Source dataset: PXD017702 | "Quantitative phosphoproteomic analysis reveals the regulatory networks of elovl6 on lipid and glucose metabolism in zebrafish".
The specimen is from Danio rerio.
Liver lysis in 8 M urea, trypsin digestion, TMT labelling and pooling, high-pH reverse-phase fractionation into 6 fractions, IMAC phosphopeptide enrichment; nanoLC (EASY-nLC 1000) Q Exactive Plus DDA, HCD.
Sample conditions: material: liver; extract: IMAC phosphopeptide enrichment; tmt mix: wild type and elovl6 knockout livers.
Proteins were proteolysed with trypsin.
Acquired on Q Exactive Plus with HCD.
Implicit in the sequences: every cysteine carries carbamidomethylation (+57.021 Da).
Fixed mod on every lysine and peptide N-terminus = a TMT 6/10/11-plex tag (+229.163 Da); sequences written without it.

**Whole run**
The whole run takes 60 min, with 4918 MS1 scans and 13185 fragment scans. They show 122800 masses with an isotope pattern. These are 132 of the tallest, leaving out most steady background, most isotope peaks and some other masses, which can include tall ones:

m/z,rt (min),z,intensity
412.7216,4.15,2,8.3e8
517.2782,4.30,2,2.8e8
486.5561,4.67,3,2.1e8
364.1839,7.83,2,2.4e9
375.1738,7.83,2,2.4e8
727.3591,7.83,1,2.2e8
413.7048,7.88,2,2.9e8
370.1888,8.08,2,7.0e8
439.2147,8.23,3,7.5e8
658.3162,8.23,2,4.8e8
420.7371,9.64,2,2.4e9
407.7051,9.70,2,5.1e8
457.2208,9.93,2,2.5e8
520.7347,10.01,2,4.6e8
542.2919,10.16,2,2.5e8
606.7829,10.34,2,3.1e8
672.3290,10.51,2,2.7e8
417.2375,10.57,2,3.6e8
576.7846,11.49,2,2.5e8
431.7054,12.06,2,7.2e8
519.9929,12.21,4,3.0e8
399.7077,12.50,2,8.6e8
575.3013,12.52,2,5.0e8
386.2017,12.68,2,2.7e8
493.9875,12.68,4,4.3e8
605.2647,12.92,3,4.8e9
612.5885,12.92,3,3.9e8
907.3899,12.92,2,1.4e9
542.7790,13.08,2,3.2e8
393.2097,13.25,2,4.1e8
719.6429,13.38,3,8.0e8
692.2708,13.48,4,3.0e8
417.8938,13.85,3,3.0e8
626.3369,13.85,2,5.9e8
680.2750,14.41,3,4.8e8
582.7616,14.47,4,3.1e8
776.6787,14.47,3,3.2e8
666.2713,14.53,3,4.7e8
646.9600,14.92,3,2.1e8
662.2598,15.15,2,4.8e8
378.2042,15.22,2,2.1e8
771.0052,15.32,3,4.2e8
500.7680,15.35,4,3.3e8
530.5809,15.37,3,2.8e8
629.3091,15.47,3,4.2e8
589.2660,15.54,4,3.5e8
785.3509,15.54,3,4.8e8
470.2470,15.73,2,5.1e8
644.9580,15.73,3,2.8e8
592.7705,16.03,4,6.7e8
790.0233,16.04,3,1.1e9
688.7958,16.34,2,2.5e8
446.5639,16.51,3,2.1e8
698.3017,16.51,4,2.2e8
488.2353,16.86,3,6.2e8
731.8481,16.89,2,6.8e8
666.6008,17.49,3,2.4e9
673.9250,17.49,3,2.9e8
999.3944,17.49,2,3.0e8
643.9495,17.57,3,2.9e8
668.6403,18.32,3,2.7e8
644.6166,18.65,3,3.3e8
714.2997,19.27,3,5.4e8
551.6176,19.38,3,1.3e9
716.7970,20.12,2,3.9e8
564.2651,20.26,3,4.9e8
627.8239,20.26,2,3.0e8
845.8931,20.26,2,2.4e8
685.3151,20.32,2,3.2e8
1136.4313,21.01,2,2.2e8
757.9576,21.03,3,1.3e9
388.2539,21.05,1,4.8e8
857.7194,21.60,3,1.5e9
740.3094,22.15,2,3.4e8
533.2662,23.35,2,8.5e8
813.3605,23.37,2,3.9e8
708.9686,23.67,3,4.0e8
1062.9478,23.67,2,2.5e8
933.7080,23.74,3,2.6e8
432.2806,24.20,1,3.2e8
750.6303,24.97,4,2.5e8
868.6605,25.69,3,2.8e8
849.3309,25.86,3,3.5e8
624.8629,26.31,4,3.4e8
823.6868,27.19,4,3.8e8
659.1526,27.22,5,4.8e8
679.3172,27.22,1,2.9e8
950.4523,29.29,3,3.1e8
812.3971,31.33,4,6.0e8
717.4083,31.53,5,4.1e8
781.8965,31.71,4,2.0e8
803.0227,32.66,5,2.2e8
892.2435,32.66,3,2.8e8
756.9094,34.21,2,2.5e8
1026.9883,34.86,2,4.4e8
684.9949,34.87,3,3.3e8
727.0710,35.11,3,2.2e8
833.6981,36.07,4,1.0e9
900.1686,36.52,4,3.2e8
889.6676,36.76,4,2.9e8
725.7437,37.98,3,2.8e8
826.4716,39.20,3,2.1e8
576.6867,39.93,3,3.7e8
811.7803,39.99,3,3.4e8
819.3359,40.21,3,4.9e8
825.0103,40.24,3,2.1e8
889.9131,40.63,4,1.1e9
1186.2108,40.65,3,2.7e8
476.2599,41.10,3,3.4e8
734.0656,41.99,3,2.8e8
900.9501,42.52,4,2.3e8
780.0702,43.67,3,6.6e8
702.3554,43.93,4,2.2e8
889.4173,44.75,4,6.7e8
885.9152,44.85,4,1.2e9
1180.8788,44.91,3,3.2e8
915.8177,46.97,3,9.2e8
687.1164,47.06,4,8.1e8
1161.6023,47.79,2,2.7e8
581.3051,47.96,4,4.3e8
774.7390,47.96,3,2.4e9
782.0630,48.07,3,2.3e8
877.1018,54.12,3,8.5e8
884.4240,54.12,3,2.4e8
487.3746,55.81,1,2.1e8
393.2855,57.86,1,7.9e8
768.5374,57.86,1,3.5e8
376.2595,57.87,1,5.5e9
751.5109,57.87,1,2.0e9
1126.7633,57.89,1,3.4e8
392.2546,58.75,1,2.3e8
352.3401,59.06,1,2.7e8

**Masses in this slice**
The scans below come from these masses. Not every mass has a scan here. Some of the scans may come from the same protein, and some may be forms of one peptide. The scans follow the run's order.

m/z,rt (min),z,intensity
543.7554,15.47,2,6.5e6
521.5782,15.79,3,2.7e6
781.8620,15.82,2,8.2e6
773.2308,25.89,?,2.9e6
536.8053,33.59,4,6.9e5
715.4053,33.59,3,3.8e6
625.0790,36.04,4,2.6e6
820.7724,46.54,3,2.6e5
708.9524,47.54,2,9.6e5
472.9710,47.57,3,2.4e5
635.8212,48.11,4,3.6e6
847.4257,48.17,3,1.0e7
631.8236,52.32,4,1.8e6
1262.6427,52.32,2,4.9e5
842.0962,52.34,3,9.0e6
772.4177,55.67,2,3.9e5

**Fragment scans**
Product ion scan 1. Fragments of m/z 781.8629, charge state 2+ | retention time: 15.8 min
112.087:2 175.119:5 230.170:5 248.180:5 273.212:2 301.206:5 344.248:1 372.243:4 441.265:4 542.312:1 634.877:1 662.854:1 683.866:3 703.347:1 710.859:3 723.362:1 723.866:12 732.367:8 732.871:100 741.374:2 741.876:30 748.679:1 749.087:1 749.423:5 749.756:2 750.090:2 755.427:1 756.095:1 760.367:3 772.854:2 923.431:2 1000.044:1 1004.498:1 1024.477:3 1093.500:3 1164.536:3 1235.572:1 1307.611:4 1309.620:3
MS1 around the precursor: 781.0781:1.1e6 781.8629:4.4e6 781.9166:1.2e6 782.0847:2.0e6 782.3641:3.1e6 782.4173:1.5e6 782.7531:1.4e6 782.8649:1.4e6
Shortlist:
* AAS[Phospho]TYGGAGGQGTR (prob. 99%)
Protein: Keratin, type I cytoskeletal 18b (krt18b, Q6PHE4) (or a close relative)
Assigned peaks:
112.09  R-NH3 immonium
175.12  y1
230.17  cleaved tag
273.21  a1
301.21  b1
344.25  a2
372.24  b2
441.27  b3-H3PO4
542.31  b4-H3PO4
703.35  y8
732.87  p-H3PO4++
760.37  y9
772.85  p-H2O++
923.43  y10
1004.50  b10-H3PO4
1024.48  y11
1093.50  y12-H3PO4
1164.54  y13-H3PO4

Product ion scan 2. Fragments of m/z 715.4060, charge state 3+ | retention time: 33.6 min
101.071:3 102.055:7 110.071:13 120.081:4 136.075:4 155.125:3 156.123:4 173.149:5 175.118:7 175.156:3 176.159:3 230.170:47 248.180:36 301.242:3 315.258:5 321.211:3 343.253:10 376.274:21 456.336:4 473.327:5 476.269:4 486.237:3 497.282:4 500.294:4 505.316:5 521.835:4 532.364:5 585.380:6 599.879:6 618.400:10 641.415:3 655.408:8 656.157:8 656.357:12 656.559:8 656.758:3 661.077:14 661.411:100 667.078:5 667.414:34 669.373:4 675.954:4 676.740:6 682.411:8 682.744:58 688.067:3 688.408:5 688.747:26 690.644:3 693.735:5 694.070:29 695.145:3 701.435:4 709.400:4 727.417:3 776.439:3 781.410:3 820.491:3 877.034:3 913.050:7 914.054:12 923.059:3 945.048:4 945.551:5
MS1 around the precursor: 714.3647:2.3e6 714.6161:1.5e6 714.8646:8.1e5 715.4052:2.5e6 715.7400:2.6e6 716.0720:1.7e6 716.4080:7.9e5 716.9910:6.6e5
Shortlist:
* ILEQQKM[Oxidation]T[Phospho]LEK (prob. 99%)
Protein: Septin-7 (septin7b, Q4V8R9)
Assigned peaks:
101.07  Q immonium
102.06  E immonium
230.17  cleaved tag
315.26  a1
343.25  b1
376.27  y1
456.34  b2
505.32  y2
585.38  b3
599.88  b6++
618.40  y3
682.74  p-H3PO4+++
694.07  p-CH4SO+++
701.44  y4-H3PO4
709.40  p-H2O+++
781.41  y4-H2O

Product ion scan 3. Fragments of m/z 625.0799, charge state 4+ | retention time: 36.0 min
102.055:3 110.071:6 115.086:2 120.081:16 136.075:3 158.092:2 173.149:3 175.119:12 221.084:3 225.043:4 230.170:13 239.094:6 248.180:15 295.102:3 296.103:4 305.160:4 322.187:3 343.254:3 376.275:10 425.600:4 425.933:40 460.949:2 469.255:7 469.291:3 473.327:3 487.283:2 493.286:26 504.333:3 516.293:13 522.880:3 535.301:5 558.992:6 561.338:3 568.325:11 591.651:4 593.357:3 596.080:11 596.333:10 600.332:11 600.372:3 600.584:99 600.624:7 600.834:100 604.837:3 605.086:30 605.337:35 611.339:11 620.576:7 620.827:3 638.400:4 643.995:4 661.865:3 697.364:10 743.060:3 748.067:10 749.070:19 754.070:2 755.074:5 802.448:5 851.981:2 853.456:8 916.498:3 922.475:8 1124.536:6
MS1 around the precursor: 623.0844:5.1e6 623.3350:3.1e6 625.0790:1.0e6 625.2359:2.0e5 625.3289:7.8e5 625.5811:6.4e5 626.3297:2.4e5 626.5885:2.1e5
Shortlist:
* SKKEDSDS[Phospho]GVEVFFR (prob. 80%)
* SKKEDS[Phospho]DSGVEVFFR (prob. 15%)
Protein: Protein RRP5 homolog (pdcd11, A0A8M1NCQ8)
Assigned peaks (best match):
102.06  E immonium
120.08  F immonium
158.09  y1-NH3
175.12  y1
230.17  cleaved tag
305.16  y2-NH3
322.19  y2
425.93  b5+++
469.26  y3
493.29  b7+++
568.33  y4
600.58  p-H3PO4++++
600.83  p-H3PO4++++ isotope
620.58  p-H2O++++
620.83  p-NH3++++
638.40  b5++
644.00  b11+++
697.36  y5
802.45  b9-H3PO4++
851.98  b10-H3PO4++
853.46  y7
916.50  b11-H3PO4++
922.48  y8-H3PO4
1124.54  y10-H3PO4

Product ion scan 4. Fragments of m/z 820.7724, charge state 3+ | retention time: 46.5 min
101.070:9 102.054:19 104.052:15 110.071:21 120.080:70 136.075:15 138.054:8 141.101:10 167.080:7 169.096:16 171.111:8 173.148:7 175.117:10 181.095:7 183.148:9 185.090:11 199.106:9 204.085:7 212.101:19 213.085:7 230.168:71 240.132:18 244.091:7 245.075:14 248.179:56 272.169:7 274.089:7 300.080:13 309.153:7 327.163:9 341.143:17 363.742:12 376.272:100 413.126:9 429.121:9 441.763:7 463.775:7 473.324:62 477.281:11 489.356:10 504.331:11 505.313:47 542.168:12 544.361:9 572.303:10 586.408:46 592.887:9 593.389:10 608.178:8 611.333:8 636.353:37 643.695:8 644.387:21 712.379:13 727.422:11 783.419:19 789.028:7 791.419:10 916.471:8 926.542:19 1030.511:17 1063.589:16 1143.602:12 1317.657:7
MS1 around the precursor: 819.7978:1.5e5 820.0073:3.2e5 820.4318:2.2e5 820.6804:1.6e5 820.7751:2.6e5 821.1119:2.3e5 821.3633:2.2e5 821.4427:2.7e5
Shortlist:
* YFATFGNLSSPAAIM[Oxidation]GNPK (prob. 99%)
Protein: Hemoglobin subunit beta-1 (ba1, Q90486) (or a close relative)
Assigned peaks:
104.05  M immonium
120.08  F immonium
136.08  Y immonium
230.17  cleaved tag
240.13  internal PAA
327.16  internal SPAA
376.27  y1
473.32  y2
611.33  b3
644.39  y4
712.38  b4
727.42  y5-CH4SO
791.42  y5
916.47  b6
1030.51  b7
1143.60  b8
1317.66  b10

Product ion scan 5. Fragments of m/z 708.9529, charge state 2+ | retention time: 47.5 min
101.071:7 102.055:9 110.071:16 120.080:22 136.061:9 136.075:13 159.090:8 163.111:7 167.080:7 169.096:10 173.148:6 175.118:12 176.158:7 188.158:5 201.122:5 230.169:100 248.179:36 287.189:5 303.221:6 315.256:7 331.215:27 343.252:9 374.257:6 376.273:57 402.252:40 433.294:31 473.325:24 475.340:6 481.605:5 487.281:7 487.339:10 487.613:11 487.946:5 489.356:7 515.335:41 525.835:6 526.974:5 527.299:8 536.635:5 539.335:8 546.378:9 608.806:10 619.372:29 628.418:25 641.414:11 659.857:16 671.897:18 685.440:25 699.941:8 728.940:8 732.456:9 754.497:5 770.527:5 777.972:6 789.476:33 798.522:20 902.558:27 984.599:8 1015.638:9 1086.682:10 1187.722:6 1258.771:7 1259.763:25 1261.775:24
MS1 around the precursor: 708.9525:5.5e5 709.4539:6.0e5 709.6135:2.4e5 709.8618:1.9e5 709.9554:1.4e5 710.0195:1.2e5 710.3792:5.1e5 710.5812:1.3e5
Shortlist:
* TAILGLWGK (prob. 99%)
Protein: Hemoglobin subunit beta-1 (ba1, Q90486) (or a close relative)
Assigned peaks:
159.09  W immonium
230.17  cleaved tag
303.22  a1
331.22  b1
374.26  a2
376.27  y1
402.25  b2
433.29  y2
487.34  a3
515.34  b3
619.37  y3
628.42  b4
685.44  b5
699.94  p-H2O++
732.46  y4
770.53  a6
789.48  y5
798.52  b6
902.56  y6
984.60  b7
1015.64  y7
1086.68  y8

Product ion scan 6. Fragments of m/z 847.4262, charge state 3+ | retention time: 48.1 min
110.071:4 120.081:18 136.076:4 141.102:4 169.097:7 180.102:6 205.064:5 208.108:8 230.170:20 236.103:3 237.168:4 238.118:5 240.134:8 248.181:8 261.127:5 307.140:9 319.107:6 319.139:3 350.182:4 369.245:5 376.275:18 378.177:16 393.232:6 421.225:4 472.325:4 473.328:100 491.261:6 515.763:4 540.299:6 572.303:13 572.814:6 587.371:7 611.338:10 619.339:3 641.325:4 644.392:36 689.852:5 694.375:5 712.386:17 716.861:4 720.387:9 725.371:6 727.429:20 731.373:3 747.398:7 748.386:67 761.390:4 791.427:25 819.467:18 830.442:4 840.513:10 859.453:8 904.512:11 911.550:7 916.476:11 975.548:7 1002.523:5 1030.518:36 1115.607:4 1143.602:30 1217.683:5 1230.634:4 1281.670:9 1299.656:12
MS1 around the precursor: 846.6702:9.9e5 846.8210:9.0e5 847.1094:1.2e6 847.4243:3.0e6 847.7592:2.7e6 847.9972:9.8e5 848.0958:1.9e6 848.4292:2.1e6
Compared with scan 4, the neutral mass is about 79.96 Da heavier. Shared peaks include scan 4's b4, b6, b7, b8, y1, y2, y4 and y5.
Shortlist:
* YFATFGNLSS[Phospho]PAAIM[Oxidation]GNPK (prob. 98%)
Protein: Hemoglobin subunit beta-1 (ba1, Q90486) (or a close relative)
Assigned peaks:
120.08  F immonium
136.08  Y immonium
141.10  internal PA-CO
169.10  internal PA
205.06  internal M[Oxidation]G
230.17  cleaved tag
237.17  y2++
240.13  internal PAA
261.13  internal IM[Oxidation]
319.11  internal M[Oxidation]GN
319.14  internal FGN
376.28  y1
393.23  b1
473.33  y2
540.30  b2
587.37  y3
611.34  b3
644.39  y4
694.38  b4-H2O
712.39  b4
727.43  y5-CH4SO
791.43  y5
840.51  y6-CH4SO
859.45  b5
904.51  y6
911.55  y7-CH4SO
916.48  b6
975.55  y7
1002.52  a7
1030.52  b7
1115.61  a8
1143.60  b8
1230.63  b9
1299.66  b10-H3PO4

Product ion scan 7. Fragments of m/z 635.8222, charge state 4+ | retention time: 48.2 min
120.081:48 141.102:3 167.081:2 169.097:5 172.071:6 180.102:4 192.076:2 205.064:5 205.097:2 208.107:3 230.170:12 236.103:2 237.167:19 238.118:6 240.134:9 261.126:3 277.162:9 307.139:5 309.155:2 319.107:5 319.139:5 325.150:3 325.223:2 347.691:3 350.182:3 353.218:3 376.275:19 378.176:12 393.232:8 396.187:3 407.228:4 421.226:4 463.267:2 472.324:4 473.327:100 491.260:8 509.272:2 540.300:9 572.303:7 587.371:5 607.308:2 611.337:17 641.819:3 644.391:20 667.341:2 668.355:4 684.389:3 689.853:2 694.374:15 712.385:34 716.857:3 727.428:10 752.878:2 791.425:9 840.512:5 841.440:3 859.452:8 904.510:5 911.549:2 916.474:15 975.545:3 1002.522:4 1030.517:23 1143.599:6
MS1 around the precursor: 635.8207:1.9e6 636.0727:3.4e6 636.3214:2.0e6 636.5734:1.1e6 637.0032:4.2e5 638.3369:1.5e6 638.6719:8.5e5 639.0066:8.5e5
The same neutral mass as scan 6, at another charge and at about the same time. Shared peaks include scan 6's y1, y2, y2++, y3, y4, y5, y6 and y7.
Shortlist:
* YFATFGNLSS[Phospho]PAAIM[Oxidation]GNPK (prob. 85%)
* YFATFGNLS[Phospho]SPAAIM[Oxidation]GNPK (prob. 10%)
Protein: Hemoglobin subunit beta-1 (ba1, Q90486) (or a close relative)
Assigned peaks (best match):
120.08  F immonium
141.10  internal PA-CO
169.10  internal PA
172.07  internal GN
205.06  internal M[Oxidation]G
205.10  internal FG
230.17  cleaved tag
237.17  y2++
240.13  internal PAA
261.13  internal IM[Oxidation]
319.11  internal M[Oxidation]GN
319.14  internal FGN
353.22  internal PAAI
376.28  y1
393.23  b1
473.33  y2
540.30  b2
587.37  y3
611.34  b3
644.39  y4
684.39  a4
694.37  b4-H2O
712.39  b4
727.43  y5-CH4SO
791.43  y5
840.51  y6-CH4SO
841.44  b5-H2O
859.45  b5
904.51  y6
911.55  y7-CH4SO
916.47  b6
975.55  y7
1002.52  a7
1030.52  b7
1143.60  b8

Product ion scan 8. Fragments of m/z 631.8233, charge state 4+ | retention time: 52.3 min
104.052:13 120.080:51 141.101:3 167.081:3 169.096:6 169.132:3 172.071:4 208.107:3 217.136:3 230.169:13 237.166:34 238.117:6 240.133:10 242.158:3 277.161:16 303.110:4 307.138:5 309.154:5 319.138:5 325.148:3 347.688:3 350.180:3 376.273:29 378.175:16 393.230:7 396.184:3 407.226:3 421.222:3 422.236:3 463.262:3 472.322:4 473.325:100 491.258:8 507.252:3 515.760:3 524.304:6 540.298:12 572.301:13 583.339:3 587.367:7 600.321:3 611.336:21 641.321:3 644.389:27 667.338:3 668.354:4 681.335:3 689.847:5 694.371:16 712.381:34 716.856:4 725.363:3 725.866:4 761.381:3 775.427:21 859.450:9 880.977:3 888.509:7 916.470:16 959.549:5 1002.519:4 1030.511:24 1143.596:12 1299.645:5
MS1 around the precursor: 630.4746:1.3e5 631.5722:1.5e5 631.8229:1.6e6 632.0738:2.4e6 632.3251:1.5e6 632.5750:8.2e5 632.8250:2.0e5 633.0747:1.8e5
Compared with scan 6, the neutral mass is about 15.99 Da lighter. Shared peaks include that scan's b6, b7, b8, y1, y2, y2++, y3 and y4. Moved by the same mass: scan 6's y5 to 775.43, y6 to 888.51, y7 to 959.55.
Shortlist:
* YFATFGNLSS[Phospho]PAAIMGNPK (prob. 90%)
* YFATFGNLS[Phospho]SPAAIMGNPK (prob. 10%)
Protein: Hemoglobin subunit beta-1 (ba1, Q90486) (or a close relative)
Assigned peaks (best match):
104.05  M immonium
120.08  F immonium
141.10  internal PA-CO
169.10  internal PA
172.07  internal GN
230.17  cleaved tag
237.17  y2++
240.13  internal PAA
303.11  internal MGN
319.14  internal FGN
376.27  y1
393.23  b1
473.33  y2
540.30  b2
583.34  a3
587.37  y3
611.34  b3
644.39  y4
694.37  b4-H2O
712.38  b4
775.43  y5
859.45  b5
888.51  y6
916.47  b6
959.55  y7
1002.52  a7
1030.51  b7
1143.60  b8
1299.65  b10-H3PO4

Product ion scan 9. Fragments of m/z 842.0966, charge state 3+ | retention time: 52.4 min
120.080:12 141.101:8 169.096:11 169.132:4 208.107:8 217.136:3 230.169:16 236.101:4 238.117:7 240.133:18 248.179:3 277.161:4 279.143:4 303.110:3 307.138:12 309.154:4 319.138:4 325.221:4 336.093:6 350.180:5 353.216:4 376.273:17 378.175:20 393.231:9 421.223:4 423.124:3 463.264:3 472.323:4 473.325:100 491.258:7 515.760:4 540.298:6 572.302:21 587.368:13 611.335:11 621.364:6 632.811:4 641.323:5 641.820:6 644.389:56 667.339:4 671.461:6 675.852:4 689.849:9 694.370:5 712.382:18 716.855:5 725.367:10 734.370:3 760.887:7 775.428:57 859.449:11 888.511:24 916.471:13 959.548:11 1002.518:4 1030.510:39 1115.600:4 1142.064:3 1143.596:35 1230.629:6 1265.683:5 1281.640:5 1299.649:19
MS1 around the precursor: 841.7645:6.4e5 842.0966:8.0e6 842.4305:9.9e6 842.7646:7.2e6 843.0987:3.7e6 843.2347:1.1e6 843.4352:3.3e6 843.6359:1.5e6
Same neutral mass as scan 8, at another charge and at about the same time. Recurring here: that scan's b8, y1, y2, y3, y4, y5, y6 and y7.
Shortlist:
* YFATFGNLSS[Phospho]PAAIMGNPK (prob. 98%)
Protein: Hemoglobin subunit beta-1 (ba1, Q90486) (or a close relative)
Assigned peaks:
120.08  F immonium
141.10  internal PA-CO
169.10  internal PA
230.17  cleaved tag
240.13  internal PAA
303.11  internal MGN
319.14  internal FGN
336.09  internal S[Phospho]PA
353.22  internal PAAI
376.27  y1
393.23  b1
423.12  internal SS[Phospho]PA
473.33  y2
540.30  b2
587.37  y3
611.34  b3
644.39  y4
694.37  b4-H2O
712.38  b4
775.43  y5
859.45  b5
888.51  y6
916.47  b6
959.55  y7
1002.52  a7
1030.51  b7
1115.60  a8
1143.60  b8
1230.63  b9
1299.65  b10-H3PO4

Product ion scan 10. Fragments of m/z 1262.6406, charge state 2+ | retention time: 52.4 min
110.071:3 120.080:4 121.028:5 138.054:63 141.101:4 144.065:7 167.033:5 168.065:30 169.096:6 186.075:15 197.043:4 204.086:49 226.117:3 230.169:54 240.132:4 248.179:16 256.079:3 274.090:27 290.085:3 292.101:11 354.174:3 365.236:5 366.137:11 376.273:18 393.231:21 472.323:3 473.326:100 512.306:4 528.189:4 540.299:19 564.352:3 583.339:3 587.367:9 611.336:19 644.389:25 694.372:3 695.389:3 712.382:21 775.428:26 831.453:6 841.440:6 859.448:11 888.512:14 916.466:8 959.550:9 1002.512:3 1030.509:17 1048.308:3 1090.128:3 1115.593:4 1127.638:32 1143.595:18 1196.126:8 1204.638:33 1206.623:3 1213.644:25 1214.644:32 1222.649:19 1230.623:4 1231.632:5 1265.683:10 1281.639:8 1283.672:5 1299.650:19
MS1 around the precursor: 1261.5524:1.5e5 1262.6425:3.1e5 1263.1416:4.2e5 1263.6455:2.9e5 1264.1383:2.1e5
Same neutral mass as scan 9, in a different charge state and at about the same time. The peaks in common include scan 9's b9, y1, y2, y3, y4, y5, y6 and y7.
Shortlist:
* YFATFGNLSS[Phospho]PAAIMGNPK (prob. 98%)
Protein: Hemoglobin subunit beta-1 (ba1, Q90486) (or a close relative)
Assigned peaks:
120.08  F immonium
141.10  internal PA-CO
169.10  internal PA
230.17  cleaved tag
240.13  internal PAA
365.24  a1
376.27  y1
393.23  b1
473.33  y2
512.31  a2
540.30  b2
583.34  a3
587.37  y3
611.34  b3
644.39  y4
694.37  b4-H2O
712.38  b4
775.43  y5
831.45  a5
841.44  b5-H2O
859.45  b5
888.51  y6
916.47  b6
959.55  y7
1002.51  a7
1030.51  b7
1127.64  y9
1143.60  b8
1213.64  p-H3PO4++
1230.62  b9
1231.63  b9 isotope
1299.65  b10-H3PO4

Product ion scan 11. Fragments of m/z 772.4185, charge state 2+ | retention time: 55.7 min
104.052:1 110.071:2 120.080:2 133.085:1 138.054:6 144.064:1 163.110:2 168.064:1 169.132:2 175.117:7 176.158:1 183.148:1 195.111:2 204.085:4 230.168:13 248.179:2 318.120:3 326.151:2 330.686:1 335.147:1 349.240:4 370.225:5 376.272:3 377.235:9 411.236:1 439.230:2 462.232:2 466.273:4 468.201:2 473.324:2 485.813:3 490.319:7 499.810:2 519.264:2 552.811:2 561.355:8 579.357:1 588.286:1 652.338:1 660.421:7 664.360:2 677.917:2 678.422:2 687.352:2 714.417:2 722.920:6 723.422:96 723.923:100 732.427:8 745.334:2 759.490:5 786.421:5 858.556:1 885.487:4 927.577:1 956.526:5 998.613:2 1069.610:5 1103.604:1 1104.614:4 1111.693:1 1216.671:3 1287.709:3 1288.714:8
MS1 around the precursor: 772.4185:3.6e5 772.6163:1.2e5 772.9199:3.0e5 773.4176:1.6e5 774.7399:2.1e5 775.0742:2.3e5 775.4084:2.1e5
Shortlist:
* FLAVVVS[Phospho]ALCR (prob. 99%)
Protein: Hemoglobin subunit beta-1 (ba1, Q90486) (or a close relative)
Assigned peaks:
120.08  F immonium
175.12  y1
230.17  cleaved tag
318.12  y2-NH3
335.15  y2
349.24  a1
377.24  b1
490.32  b2
519.26  y4
561.36  b3
588.29  y5-H3PO4
660.42  b4
687.35  y6-H3PO4
723.42  p-H3PO4++
723.92  p-H3PO4++ isotope
759.49  b5
786.42  y7-H3PO4
858.56  b6
885.49  y8-H3PO4
927.58  b7-H3PO4
956.53  y9-H3PO4
998.61  b8-H3PO4
1069.61  y10-H3PO4
1111.69  b9-H3PO4

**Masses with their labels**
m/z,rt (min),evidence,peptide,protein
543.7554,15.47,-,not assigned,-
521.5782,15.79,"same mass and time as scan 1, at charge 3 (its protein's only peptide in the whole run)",AAS[Phospho]TYGGAGGQGTR,krt18b (or a close relative) (rests on one peptide)
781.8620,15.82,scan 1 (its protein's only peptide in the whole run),AAS[Phospho]TYGGAGGQGTR,krt18b (or a close relative) (rests on one peptide)
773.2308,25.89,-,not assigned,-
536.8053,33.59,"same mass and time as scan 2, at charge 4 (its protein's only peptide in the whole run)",ILEQQKM[Oxidation]T[Phospho]LEK,septin7b (rests on one peptide)
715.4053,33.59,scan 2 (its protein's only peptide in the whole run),ILEQQKM[Oxidation]T[Phospho]LEK,septin7b (rests on one peptide)
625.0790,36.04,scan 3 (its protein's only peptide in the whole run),SKKEDSDS[Phospho]GVEVFFR (site uncertain),pdcd11 (rests on one peptide)
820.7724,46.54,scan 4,YFATFGNLSSPAAIM[Oxidation]GNPK,ba1 (or a close relative)
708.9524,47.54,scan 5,TAILGLWGK,ba1 (or a close relative)
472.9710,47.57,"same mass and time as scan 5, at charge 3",TAILGLWGK,ba1 (or a close relative)
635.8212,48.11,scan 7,YFATFGNLSS[Phospho]PAAIM[Oxidation]GNPK (site uncertain),ba1 (or a close relative)
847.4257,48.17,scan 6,YFATFGNLSS[Phospho]PAAIM[Oxidation]GNPK,ba1 (or a close relative)
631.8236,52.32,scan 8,YFATFGNLSS[Phospho]PAAIMGNPK (site uncertain),ba1 (or a close relative)
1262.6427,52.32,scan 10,YFATFGNLSS[Phospho]PAAIMGNPK,ba1 (or a close relative)
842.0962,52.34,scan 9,YFATFGNLSS[Phospho]PAAIMGNPK,ba1 (or a close relative)
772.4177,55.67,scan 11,FLAVVVS[Phospho]ALCR,ba1 (or a close relative)

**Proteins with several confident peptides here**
- Scans 4, 5, 6, 7, 8, 9, 10 and 11: 3 peptides of Hemoglobin subunit beta-1 (ba1, Q90486). These scans cover residues 10-18, 42-60 and 135-145 of its 148 residues. Each could also come from a close relative.